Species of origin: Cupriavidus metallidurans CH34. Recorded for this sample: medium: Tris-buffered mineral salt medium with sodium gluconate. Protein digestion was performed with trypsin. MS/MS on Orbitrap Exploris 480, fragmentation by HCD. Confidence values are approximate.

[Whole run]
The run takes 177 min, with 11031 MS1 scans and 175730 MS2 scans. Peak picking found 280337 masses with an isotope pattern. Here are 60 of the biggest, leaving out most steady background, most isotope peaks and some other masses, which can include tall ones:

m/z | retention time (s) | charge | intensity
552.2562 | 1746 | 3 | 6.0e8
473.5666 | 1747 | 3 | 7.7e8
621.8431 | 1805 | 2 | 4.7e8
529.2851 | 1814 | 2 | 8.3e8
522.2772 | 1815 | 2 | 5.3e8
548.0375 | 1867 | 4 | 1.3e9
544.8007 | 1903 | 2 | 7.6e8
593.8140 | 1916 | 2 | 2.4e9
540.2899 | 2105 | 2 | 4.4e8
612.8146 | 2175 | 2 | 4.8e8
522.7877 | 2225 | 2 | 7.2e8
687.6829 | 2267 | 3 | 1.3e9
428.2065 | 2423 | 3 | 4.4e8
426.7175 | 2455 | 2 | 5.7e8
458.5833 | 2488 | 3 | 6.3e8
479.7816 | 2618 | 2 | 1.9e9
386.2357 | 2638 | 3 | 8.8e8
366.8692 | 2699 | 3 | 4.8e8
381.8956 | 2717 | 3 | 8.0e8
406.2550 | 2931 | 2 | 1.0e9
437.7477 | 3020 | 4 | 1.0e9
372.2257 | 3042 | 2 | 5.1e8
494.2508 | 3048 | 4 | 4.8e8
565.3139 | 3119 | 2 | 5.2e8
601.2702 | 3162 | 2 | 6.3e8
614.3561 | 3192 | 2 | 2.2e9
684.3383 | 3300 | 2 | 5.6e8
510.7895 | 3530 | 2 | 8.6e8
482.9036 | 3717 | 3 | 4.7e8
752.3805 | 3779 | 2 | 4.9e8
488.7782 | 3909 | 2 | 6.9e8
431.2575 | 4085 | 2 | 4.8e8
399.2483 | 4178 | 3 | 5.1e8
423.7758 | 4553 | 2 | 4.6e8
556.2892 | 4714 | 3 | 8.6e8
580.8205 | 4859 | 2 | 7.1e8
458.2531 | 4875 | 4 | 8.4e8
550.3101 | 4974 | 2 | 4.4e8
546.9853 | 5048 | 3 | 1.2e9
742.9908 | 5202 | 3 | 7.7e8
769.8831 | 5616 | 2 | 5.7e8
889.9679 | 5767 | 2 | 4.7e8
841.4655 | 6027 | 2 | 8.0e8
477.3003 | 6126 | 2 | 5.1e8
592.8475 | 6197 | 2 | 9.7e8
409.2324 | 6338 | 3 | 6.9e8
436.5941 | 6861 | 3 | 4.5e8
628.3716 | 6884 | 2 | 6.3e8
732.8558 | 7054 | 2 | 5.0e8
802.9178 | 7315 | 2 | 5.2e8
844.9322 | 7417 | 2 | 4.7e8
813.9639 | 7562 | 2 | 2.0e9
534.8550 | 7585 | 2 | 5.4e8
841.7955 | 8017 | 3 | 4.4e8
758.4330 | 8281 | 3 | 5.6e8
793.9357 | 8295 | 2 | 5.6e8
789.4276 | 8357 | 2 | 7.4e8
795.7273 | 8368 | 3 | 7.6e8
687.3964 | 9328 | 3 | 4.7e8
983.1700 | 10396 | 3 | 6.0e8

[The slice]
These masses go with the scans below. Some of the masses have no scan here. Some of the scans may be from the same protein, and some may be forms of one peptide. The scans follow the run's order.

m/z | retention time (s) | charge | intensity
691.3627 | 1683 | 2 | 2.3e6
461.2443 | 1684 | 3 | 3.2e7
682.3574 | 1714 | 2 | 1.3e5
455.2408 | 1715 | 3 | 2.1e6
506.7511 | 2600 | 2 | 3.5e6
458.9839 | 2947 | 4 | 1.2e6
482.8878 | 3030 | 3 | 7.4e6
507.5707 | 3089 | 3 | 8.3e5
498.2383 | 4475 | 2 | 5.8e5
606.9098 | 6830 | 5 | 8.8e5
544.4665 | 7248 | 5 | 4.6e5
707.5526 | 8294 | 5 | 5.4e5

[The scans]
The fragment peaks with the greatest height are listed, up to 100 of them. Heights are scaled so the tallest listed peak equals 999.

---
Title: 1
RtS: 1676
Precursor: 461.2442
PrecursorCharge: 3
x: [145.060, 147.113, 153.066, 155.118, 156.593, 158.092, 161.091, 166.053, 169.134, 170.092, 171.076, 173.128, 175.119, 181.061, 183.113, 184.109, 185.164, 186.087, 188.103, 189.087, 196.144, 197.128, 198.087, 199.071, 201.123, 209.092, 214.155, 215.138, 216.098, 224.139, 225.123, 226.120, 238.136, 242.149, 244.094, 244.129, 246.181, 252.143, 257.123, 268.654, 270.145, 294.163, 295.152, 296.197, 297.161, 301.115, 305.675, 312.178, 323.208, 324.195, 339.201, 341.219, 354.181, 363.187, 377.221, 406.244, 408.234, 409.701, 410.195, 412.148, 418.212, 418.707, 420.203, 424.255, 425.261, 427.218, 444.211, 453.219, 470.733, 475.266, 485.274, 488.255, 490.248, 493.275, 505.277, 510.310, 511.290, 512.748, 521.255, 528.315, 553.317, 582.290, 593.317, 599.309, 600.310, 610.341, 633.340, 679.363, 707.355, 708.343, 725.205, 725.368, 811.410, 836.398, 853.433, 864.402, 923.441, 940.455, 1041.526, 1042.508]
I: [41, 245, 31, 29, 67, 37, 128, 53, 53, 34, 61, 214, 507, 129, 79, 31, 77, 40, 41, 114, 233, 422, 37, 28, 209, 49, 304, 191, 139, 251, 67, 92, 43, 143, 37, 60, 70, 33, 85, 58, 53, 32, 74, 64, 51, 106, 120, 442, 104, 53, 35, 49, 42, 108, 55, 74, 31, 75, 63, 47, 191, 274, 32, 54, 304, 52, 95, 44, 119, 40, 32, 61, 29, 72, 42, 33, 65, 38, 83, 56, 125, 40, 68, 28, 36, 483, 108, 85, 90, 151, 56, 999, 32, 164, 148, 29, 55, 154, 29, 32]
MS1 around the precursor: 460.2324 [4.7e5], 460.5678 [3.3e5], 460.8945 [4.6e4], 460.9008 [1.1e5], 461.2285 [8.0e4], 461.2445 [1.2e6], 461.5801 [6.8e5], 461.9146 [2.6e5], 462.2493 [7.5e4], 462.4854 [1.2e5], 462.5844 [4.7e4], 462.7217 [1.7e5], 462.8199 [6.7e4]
Assignment: QLVTSQN(+0.98)GQIHR
Reliability: high
Other possibilities: nothing close
Source protein: Small ribosomal subunit protein bS6 (rpsF, Q1LLW8)
Explained peaks: 156.59 (y2 2+), 158.09 (y1-NH3), 161.09 (TS-CO internal), 171.08 (TS-H2O internal), 173.13 (VT-CO internal), 175.12 (y1), 183.11 (VT-H2O internal), 186.09 (GQ internal), 188.10 (SQ-CO internal), 189.09 (TS internal), 198.09 (SQ-H2O internal), 201.12 (VT internal), 214.16 (a2), 216.10 (SQ internal), 224.14 (b2-H2O), 225.12 (b2-NH3), 242.15 (b2), 244.09 (QN(+0.98) internal), 268.65 (y4-NH3 2+), 295.15 (y2-NH3), 297.16 (y5-NH3 2+), 301.12 (QN(+0.98)G internal), 305.68 (y5 2+), 312.18 (y2), 323.21 (b3-H2O), 324.20 (b3-NH3), 341.22 (b3), 363.19 (y6 2+), 408.23 (y3-NH3), 418.71 (y7-NH3 2+), 424.26 (b4-H2O), 425.26 (y3), 427.22 (y7 2+), 470.73 (y8 2+), 511.29 (b5-H2O), 512.75 (y9-NH3 2+), 521.26 (y9 2+), 553.32 (y4), 593.32 (y5-NH3), 610.34 (y5), 708.34 (y6-NH3), 725.37 (y6), 836.40 (y7-NH3), 853.43 (y7), 923.44 (y8-NH3), 940.46 (y8)

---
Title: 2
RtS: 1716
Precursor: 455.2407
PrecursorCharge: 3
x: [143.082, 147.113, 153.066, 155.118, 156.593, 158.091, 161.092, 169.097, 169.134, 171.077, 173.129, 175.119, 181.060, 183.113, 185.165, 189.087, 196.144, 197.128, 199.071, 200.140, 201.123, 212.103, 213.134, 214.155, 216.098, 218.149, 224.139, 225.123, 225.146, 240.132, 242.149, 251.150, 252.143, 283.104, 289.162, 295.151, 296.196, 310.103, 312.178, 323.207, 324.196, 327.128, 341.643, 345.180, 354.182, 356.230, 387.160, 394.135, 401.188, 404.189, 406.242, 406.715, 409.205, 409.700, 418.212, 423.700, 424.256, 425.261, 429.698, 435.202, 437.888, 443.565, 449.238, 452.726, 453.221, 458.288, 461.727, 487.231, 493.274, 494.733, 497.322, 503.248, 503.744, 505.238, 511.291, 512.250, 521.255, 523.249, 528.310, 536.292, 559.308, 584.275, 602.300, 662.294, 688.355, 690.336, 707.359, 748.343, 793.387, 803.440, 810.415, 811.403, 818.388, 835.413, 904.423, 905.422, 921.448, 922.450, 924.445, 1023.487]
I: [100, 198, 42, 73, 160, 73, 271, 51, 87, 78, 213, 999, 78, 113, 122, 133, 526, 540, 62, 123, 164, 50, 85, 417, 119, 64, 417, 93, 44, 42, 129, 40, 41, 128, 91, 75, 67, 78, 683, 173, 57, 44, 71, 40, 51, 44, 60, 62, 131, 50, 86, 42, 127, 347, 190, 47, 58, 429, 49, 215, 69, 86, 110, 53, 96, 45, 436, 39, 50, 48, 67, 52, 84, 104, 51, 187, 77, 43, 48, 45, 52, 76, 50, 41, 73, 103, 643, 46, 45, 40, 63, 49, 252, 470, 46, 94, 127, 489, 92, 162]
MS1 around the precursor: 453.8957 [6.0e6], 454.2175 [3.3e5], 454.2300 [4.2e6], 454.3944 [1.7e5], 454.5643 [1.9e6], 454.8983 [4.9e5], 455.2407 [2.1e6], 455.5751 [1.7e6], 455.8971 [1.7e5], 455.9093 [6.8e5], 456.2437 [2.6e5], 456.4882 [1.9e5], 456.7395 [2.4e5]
Against scan 1, this peptide measures about 18.01 Da lighter. The peaks in common include scan 1's y1, y2, y2 2+ and y3.
Assignment: (-17.03)-QLVTSQNGQIHR
Reliability: high
Other possibilities: nothing close
Source protein: Small ribosomal subunit protein bS6 (rpsF, Q1LLW8)
Explained peaks: 156.59 (y2 2+), 158.09 (y1-NH3), 161.09 (TS-CO internal), 171.08 (TS-H2O internal), 173.13 (VT-CO internal), 175.12 (y1), 183.11 (VT-H2O internal), 189.09 (TS internal), 197.13 (a2), 201.12 (VT internal), 213.13 (y3 2+), 214.16 (QI-CO internal), 216.10 (SQ internal), 225.12 (b2), 242.15 (QI internal), 251.15 (IH internal), 295.15 (y2-NH3), 296.20 (a3), 312.18 (y2), 354.18 (y6-NH3 2+), 387.16 (SQNG internal), 418.21 (y7-NH3 2+), 425.26 (y3), 449.24 (precursor-H2O 3+), 461.73 (y8-NH3 2+), 512.25 (y9-NH3 2+), 536.29 (y4-NH3), 707.36 (y6-NH3), 793.39 (b8-H2O), 835.41 (y7-NH3), 921.45 (b9-H2O), 922.45 (y8-NH3), 1023.49 (y9-NH3)

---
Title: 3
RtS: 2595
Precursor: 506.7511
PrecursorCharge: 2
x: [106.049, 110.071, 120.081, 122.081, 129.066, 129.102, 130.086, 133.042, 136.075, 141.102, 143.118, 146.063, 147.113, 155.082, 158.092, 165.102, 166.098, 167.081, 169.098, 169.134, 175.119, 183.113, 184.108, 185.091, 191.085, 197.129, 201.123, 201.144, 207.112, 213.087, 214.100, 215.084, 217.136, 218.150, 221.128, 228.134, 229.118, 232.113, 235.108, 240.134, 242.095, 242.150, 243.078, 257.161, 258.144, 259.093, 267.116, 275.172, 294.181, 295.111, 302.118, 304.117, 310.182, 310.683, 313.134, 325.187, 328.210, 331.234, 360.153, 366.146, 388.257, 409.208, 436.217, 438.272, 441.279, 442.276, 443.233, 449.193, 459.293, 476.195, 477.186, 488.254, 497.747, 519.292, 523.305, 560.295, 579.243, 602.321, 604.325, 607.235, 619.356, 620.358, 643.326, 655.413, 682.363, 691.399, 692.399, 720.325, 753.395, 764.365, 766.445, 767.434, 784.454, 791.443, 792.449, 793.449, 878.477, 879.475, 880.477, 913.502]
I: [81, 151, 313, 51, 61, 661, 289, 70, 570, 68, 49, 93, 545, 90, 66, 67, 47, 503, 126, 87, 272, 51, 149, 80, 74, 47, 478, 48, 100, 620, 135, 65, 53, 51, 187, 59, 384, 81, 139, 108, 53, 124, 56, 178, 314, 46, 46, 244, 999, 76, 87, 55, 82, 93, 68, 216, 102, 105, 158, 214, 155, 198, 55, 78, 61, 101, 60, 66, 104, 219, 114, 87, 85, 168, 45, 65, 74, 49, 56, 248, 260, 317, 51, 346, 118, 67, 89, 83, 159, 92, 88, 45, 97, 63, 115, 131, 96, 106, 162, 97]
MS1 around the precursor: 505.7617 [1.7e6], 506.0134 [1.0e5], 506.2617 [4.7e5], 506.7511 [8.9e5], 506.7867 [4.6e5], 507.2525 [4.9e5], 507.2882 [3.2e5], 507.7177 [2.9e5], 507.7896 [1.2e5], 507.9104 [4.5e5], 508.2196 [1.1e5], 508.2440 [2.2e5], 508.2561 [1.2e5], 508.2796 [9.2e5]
Assignment: QMAYMIQK
Reliability: high
Other possibilities: nothing close
Source protein: Small ribosomal subunit protein bS6 (rpsF, Q1LLW8)
Explained peaks: 129.10 (y1-H2O), 130.09 (y1-NH3), 136.08 (imm Y), 147.11 (y1), 232.11 (a2), 242.10 (b2-H2O), 243.08 (b2-NH3), 257.16 (y2-H2O), 258.14 (y2-NH3), 275.17 (y2), 313.13 (b3-H2O), 366.15 (MAY internal), 388.26 (y3), 476.20 (b4-H2O), 477.19 (b4-NH3), 497.75 (precursor-H2O 2+), 519.29 (y4), 607.24 (b5-H2O), 682.36 (y5), 720.33 (b6-H2O), 753.40 (y6)
Probable second peptide in the scan: VEEPVQLAK (2+, m/z 506.79): 218.15 (y2), 229.12 (b2), 331.23 (y3), 459.29 (y4), 655.41 (y6), 784.45 (y7), 913.50 (y8)

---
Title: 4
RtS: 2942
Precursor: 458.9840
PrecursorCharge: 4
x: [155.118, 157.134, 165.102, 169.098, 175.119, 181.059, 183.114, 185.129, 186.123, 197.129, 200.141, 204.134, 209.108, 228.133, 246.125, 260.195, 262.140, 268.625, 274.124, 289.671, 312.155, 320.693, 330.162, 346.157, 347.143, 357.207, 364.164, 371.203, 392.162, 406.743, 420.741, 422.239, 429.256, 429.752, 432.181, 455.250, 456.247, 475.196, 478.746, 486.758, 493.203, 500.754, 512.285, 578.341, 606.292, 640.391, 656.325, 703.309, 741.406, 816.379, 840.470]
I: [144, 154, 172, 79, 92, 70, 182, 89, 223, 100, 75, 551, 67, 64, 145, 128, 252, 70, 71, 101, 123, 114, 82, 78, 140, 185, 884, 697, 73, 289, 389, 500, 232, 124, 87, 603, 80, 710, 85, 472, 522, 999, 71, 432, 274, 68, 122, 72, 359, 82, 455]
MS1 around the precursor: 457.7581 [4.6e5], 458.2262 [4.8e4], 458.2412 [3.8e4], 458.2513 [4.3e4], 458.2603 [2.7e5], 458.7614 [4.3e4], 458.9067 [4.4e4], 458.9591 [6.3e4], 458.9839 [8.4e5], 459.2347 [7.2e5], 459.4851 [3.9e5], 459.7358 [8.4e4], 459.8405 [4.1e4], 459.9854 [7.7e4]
Assignment: LAK(+57.02)AHYVC(+57.02)LNIEC(+57.02)GK
Reliability: very low
Other possibilities: (+57.02)-LAKAHYVC(+57.02)LNIEC(+57.02)GK (very low); LAKAH(+57.02)YVC(+57.02)LNIEC(+57.02)GK (very low)
Source protein: Small ribosomal subunit protein bS6 (rpsF, Q1LLW8), if the peptide is right
Explained peaks, assuming the first: 157.13 (a2), 185.13 (b2), 186.12 (y2-H2O), 200.14 (LN-CO internal), 204.13 (y2), 228.13 (LN internal), 246.13 (C(+57.02)L-CO internal), 274.12 (C(+57.02)L internal), 289.67 (b5 2+), 346.16 (y3-H2O), 347.14 (y3-NH3), 364.16 (y3), 371.20 (b6 2+), 420.74 (b7 2+), 475.20 (y4-H2O), 493.20 (y4), 500.75 (b8 2+), 578.34 (b5), 606.29 (y5), 703.31 (y6-NH3), 741.41 (b6), 816.38 (y7-NH3), 840.47 (b7)

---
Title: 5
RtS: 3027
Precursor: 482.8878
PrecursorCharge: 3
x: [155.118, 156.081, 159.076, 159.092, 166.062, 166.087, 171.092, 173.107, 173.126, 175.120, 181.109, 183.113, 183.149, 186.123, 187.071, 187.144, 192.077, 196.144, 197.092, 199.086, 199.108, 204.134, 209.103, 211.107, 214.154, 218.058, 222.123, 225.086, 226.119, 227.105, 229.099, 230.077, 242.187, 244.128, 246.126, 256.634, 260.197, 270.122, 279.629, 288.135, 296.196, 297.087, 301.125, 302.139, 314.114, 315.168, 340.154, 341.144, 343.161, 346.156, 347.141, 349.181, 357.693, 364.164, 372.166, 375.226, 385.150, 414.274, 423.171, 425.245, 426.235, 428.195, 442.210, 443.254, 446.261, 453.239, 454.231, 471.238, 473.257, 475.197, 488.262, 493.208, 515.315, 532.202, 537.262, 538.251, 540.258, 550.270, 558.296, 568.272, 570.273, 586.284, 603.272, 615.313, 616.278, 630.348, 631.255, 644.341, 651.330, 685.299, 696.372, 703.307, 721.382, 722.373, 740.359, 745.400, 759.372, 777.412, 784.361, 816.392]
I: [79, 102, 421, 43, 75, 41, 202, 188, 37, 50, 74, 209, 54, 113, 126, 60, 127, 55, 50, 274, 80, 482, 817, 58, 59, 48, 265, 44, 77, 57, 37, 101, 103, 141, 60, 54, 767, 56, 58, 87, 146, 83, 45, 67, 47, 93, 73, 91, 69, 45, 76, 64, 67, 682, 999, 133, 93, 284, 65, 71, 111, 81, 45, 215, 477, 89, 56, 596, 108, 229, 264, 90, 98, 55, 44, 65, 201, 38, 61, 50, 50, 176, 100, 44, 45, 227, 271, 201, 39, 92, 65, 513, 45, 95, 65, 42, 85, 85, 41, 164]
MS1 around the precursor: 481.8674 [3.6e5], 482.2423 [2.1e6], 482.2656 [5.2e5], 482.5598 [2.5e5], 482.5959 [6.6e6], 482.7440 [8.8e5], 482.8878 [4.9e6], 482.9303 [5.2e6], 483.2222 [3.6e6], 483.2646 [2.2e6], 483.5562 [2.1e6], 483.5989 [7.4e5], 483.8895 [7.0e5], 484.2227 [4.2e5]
Assignment: AHYVC(+57.02)LN(-17.03)IEC(+57.02)GK
Reliability: medium
Other possibilities: nothing close
Source protein: Small ribosomal subunit protein bS6 (rpsF, Q1LLW8), if the peptide is right
Explained peaks: 181.11 (a2), 186.12 (y2-H2O), 204.13 (y2), 209.10 (b2), 346.16 (y3-H2O), 347.14 (y3-NH3), 364.16 (y3), 372.17 (b3), 423.17 (YVC(+57.02) internal), 471.24 (b4), 475.20 (y4-H2O), 493.21 (y4), 538.25 (y9 2+), 685.30 (y6-H2O), 703.31 (y6), 816.39 (y7)

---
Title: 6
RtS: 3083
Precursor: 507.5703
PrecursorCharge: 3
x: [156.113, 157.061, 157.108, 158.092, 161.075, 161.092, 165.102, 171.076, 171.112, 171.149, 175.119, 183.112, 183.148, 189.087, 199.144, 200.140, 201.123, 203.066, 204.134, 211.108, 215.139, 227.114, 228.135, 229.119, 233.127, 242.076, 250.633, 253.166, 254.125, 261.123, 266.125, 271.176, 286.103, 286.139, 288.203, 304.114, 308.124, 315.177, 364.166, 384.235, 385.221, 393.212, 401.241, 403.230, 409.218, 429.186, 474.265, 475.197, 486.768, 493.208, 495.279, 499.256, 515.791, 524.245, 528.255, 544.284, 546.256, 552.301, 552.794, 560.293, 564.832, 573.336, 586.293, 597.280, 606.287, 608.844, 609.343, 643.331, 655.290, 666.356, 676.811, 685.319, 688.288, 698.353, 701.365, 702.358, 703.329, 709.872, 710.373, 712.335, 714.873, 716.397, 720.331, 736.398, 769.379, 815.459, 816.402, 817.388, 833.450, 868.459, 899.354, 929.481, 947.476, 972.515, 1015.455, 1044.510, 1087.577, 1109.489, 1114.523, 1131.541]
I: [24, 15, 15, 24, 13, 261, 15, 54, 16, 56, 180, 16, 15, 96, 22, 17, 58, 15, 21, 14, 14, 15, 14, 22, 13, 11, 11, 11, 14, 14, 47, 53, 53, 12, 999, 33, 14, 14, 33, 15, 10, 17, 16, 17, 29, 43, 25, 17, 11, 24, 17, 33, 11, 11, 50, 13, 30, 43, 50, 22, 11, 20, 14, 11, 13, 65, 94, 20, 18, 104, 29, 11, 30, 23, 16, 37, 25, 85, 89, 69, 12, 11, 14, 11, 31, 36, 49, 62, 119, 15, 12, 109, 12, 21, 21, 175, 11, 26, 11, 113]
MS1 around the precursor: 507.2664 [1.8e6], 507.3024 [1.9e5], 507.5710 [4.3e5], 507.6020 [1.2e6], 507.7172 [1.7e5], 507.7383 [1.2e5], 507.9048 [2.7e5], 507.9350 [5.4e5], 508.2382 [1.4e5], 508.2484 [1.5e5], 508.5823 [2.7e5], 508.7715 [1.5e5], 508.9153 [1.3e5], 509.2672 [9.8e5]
Assignment: (+57.02)-AHYVC(+57.02)LNIEC(+57.02)GK
Reliability: very low
Other possibilities: AH(+57.02)YVC(+57.02)LNIEC(+57.02)GK (very low)
Source protein: Small ribosomal subunit protein bS6 (rpsF, Q1LLW8), if the peptide is right
Explained peaks, assuming the first: 204.13 (y2), 266.13 (b2), 364.17 (y3), 429.19 (b3), 475.20 (y4-H2O), 493.21 (y4), 528.26 (b4), 606.29 (y5), 688.29 (b5), 720.33 (y6), 816.40 (y7-NH3)

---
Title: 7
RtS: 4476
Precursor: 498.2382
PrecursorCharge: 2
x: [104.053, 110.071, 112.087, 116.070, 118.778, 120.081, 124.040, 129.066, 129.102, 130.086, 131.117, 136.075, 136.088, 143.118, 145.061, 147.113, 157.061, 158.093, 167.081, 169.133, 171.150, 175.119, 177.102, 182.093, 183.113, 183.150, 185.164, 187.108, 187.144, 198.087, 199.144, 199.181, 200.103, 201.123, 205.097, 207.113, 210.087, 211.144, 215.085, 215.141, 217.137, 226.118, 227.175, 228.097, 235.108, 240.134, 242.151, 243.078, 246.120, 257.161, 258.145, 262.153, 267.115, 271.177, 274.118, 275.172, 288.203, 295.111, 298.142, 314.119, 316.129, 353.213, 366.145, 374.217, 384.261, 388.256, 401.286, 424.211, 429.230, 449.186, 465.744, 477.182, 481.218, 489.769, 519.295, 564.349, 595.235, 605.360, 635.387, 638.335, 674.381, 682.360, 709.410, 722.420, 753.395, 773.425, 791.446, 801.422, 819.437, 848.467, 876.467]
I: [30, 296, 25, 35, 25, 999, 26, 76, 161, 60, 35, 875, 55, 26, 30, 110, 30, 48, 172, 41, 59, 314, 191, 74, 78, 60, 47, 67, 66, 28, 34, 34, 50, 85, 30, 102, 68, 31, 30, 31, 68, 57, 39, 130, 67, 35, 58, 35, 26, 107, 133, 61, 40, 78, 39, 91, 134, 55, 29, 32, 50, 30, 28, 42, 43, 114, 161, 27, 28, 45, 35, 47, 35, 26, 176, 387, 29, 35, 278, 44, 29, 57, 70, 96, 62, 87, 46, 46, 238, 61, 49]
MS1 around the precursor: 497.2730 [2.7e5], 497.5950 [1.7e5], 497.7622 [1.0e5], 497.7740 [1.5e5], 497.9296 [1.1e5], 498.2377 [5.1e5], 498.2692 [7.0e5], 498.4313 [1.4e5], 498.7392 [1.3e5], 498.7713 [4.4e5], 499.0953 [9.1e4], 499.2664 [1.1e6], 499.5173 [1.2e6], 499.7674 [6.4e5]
Relative to scan 3, the neutral mass is about 17.03 Da lighter. Recurring here: that scan's y1, y2, y3, y4, y5 and y6.
Assignment: (-17.03)-QMAYMIQK
Reliability: high
Other possibilities: nothing close
Source protein: Small ribosomal subunit protein bS6 (rpsF, Q1LLW8)
Explained peaks: 104.05 (imm M), 129.10 (y1-H2O), 130.09 (y1-NH3), 136.08 (imm Y), 147.11 (y1), 215.09 (a2), 243.08 (b2), 257.16 (y2-H2O), 258.15 (y2-NH3), 275.17 (y2), 314.12 (b3), 388.26 (y3), 449.19 (a4), 477.18 (b4), 519.30 (y4), 682.36 (y5), 753.40 (y6)

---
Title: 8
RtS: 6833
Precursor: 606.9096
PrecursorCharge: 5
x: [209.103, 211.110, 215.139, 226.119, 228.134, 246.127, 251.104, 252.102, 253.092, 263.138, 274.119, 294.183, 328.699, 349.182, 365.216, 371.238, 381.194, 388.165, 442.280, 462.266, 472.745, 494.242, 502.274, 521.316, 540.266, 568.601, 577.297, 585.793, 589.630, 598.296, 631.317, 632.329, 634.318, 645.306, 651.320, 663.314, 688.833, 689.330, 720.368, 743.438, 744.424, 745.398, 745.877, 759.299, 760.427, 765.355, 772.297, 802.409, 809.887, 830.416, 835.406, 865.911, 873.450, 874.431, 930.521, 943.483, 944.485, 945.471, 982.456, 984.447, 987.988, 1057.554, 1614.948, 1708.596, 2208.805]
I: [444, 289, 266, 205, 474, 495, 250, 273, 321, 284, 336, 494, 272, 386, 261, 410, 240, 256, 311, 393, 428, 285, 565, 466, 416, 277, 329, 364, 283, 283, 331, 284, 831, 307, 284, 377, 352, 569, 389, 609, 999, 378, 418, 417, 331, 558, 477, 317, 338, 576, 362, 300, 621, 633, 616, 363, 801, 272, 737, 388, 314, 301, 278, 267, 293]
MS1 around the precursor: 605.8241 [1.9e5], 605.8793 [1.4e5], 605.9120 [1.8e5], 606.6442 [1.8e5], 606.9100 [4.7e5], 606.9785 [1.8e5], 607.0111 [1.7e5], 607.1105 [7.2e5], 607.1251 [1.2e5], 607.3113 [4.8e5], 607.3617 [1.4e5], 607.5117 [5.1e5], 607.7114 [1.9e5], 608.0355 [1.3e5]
Assignment: LAKAHYVC(+57.02)LNIEC(+57.02)GKDTLAELEHAFK
Reliability: fairly high
Other possibilities: nothing close
Source protein: Small ribosomal subunit protein bS6 (rpsF, Q1LLW8)
Explained peaks: 211.11 (y5 3+), 294.18 (y2), 365.22 (y3), 388.17 (C(+57.02)LN internal), 472.75 (y8 2+), 502.27 (y4), 521.32 (b5), 540.27 (y14 3+), 577.30 (b10-NH3 2+), 631.32 (y5), 809.89 (y14 2+), 865.91 (y15-NH3 2+), 873.45 (y7), 874.43 (y15 2+), 943.48 (b8), 944.49 (y8), 987.99 (y17 2+), 1057.55 (y9)

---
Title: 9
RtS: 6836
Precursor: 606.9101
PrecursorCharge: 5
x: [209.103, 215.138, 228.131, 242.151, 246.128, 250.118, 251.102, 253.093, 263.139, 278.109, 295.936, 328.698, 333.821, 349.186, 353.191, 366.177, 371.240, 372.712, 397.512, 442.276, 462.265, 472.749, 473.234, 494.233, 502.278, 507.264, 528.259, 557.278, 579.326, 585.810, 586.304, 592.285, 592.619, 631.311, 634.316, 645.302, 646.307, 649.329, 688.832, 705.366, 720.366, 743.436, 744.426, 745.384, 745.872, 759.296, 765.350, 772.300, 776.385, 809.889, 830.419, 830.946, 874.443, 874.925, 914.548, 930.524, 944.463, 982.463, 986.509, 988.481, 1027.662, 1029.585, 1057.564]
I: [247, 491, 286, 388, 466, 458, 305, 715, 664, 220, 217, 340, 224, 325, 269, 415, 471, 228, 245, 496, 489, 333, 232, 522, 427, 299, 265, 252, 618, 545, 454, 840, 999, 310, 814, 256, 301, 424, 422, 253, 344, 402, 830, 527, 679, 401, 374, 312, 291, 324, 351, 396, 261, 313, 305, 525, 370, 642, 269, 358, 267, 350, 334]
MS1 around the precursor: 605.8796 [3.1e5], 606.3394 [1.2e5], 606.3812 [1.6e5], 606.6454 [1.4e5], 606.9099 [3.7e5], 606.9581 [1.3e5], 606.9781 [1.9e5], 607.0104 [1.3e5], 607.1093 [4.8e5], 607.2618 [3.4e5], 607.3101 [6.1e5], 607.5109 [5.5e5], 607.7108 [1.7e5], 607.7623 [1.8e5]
The same precursor as scan 8 and at about the same time. The peaks in common include that scan's y4, y5, y8 2+, y9 and y14 2+.
Assignment: LAKAHYVC(+57.02)LNIEC(+57.02)GKDTLAELEHAFK
Reliability: fairly high
Other possibilities: nothing close
Source protein: Small ribosomal subunit protein bS6 (rpsF, Q1LLW8)
Explained peaks: 353.19 (y9 3+), 372.71 (y6 2+), 472.75 (y8 2+), 502.28 (y4), 585.81 (b10 2+), 631.31 (y5), 809.89 (y14 2+), 1057.56 (y9)

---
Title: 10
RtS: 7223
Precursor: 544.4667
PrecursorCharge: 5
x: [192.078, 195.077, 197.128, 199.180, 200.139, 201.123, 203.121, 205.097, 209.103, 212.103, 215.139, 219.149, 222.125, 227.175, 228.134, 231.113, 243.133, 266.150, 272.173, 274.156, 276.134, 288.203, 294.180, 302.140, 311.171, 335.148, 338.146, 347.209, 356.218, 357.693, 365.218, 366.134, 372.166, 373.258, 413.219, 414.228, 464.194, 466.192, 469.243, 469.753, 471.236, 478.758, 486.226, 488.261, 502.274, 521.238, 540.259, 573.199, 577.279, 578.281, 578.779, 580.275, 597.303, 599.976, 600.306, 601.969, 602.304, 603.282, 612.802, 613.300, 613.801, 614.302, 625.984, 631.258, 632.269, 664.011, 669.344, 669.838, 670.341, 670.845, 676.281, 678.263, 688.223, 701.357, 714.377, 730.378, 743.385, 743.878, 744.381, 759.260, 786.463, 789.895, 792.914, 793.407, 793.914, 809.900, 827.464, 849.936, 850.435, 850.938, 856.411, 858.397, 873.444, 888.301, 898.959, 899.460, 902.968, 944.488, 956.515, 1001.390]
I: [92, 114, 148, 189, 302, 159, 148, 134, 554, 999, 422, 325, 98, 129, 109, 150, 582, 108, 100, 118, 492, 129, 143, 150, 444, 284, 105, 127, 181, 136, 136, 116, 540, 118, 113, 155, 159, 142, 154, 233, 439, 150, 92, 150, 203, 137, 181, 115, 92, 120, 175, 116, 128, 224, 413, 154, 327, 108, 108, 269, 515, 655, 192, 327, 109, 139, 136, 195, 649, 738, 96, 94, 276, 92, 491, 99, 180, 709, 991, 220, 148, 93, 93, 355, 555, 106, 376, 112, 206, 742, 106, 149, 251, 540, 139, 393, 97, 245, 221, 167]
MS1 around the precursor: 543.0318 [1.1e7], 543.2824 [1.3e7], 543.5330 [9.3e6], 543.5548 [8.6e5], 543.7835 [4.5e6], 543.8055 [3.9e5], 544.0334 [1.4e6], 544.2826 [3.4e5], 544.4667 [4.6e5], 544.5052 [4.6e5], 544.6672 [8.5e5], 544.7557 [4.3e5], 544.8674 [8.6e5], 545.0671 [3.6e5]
Relative to scan 8, the neutral mass is about 312.21 Da lighter. Recurring here: that scan's y2, y3, y4, y7, y8, y14 2+ and y14 3+. Moved by the same mass: scan 8's b5 to 209.10 (b2 here), b8 to 631.26 (b5 here).
Assignment: AHYVC(+57.02)LNIEC(+57.02)GKDTLAELEHAFK
Reliability: high
Other possibilities: nothing close
Source protein: Small ribosomal subunit protein bS6 (rpsF, Q1LLW8)
Explained peaks: 209.10 (b2), 243.13 (y4-NH3 2+), 294.18 (y2), 347.21 (y3-H2O), 365.22 (y3), 372.17 (b3), 471.24 (b4), 502.27 (y4), 540.26 (y14 3+), 613.30 (y5-H2O), 614.30 (y5-NH3), 631.26 (b5), 809.90 (y14 2+), 856.41 (y7-NH3), 858.40 (b7), 873.44 (y7), 944.49 (y8)

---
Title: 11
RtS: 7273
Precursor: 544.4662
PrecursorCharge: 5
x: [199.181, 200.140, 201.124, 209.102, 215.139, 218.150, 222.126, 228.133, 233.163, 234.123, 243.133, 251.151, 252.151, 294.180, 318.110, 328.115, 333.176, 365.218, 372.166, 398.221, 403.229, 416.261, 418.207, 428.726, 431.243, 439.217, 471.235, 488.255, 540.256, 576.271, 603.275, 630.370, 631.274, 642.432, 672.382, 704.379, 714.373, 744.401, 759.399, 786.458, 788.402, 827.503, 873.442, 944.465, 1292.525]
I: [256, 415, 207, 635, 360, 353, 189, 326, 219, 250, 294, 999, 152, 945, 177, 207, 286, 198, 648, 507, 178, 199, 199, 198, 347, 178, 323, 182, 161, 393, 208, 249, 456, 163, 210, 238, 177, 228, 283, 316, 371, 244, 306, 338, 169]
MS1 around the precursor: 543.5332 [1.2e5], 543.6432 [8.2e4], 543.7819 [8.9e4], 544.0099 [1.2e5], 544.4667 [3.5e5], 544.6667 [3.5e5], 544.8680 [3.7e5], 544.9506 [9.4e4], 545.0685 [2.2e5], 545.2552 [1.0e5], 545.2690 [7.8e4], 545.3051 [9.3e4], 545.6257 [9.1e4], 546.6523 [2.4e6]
The same precursor as scan 10. The peaks in common include scan 10's b2, b3, b4, y2, y3 and y7.
Assignment: AHYVC(+57.02)LNIEC(+57.02)GKDTLAELEHAFK
Reliability: fairly high
Other possibilities: nothing close
Source protein: Small ribosomal subunit protein bS6 (rpsF, Q1LLW8)
Explained peaks: 209.10 (b2), 294.18 (y2), 365.22 (y3), 372.17 (b3), 471.24 (b4), 744.40 (y6), 873.44 (y7)

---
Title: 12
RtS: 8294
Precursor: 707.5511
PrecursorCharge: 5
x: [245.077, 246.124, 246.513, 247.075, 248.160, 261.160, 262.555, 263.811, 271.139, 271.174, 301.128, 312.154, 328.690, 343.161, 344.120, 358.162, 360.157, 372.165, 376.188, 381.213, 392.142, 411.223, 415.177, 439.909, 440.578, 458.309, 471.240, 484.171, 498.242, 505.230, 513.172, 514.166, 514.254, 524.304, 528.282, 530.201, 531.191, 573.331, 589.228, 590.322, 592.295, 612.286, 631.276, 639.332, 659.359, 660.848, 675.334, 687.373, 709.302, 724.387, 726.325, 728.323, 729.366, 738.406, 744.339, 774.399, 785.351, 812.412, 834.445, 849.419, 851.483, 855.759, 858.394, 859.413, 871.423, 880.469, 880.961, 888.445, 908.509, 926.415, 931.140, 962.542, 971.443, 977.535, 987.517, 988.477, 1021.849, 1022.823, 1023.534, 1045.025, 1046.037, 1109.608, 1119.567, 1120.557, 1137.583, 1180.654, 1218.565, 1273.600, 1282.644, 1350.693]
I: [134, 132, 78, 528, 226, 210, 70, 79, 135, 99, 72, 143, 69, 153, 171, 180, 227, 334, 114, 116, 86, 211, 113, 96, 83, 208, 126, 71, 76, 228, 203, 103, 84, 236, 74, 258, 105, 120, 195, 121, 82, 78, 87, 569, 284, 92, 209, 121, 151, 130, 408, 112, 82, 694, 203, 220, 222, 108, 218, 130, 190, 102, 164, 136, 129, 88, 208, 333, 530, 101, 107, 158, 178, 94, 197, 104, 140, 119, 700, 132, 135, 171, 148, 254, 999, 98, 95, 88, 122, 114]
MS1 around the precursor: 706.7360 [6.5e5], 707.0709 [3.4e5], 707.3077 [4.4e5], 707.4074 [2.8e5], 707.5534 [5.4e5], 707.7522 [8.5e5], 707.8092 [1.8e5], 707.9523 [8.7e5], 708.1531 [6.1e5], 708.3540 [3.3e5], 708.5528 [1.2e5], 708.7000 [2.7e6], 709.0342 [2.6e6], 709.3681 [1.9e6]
Relative to scan 10, the neutral mass is about 815.42 Da heavier. Recurring here: that scan's b3, b4 and b7. Shifted by that mass: scan 10's y2 to 1109.61 (y9 here), y3 to 1180.65 (y10 here).
Assignment: AHYVC(+57.02)LNIEC(+57.02)GKDTLAELEHAFKFNDAVLR
Reliability: high
Other possibilities: nothing close
Source protein: Small ribosomal subunit protein bS6 (rpsF, Q1LLW8)
Explained peaks: 271.17 (y2-NH3), 372.17 (b3), 439.91 (y11 3+), 458.31 (y4), 471.24 (b4), 573.33 (y5), 631.28 (b5), 659.36 (y11 2+), 687.37 (y6), 726.33 (b6-H2O), 744.34 (b6), 834.45 (y7), 858.39 (b7), 880.47 (y15 2+), 962.54 (y8), 987.52 (y17 2+), 1021.85 (y26 3+), 1045.03 (y18 2+), 1109.61 (y9), 1120.56 (b29 3+), 1137.58 (y20 2+), 1180.65 (y10), 1273.60 (y22-NH3 2+)

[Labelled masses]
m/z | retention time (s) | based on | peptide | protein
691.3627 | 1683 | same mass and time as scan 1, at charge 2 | QLVTSQN(+0.98)GQIHR | rpsF
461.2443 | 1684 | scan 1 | QLVTSQN(+0.98)GQIHR | rpsF
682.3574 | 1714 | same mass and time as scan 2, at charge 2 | (-17.03)-QLVTSQNGQIHR | rpsF
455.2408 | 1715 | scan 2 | (-17.03)-QLVTSQNGQIHR | rpsF
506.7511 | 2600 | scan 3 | QMAYMIQK | rpsF
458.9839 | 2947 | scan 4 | LAK(+57.02)AHYVC(+57.02)LNIEC(+57.02)GK (only a guess) | rpsF, if the peptide is right
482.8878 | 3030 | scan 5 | AHYVC(+57.02)LN(-17.03)IEC(+57.02)GK (uncertain) | rpsF, if the peptide is right
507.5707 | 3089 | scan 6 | (+57.02)-AHYVC(+57.02)LNIEC(+57.02)GK (only a guess) | rpsF, if the peptide is right
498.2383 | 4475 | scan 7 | (-17.03)-QMAYMIQK | rpsF
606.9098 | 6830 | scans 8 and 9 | LAKAHYVC(+57.02)LNIEC(+57.02)GKDTLAELEHAFK | rpsF
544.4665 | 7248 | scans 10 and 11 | AHYVC(+57.02)LNIEC(+57.02)GKDTLAELEHAFK | rpsF
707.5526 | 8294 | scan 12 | AHYVC(+57.02)LNIEC(+57.02)GKDTLAELEHAFKFNDAVLR | rpsF

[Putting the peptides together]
- Scans 1, 2, 3, 7, 8, 9, 10, 11 and 12: 5 peptides of Small ribosomal subunit protein bS6 (rpsF, Q1LLW8). These scans cover residues 27-38 and 46-86 of its 124 residues. Scans 4, 5 and 6 may belong here too.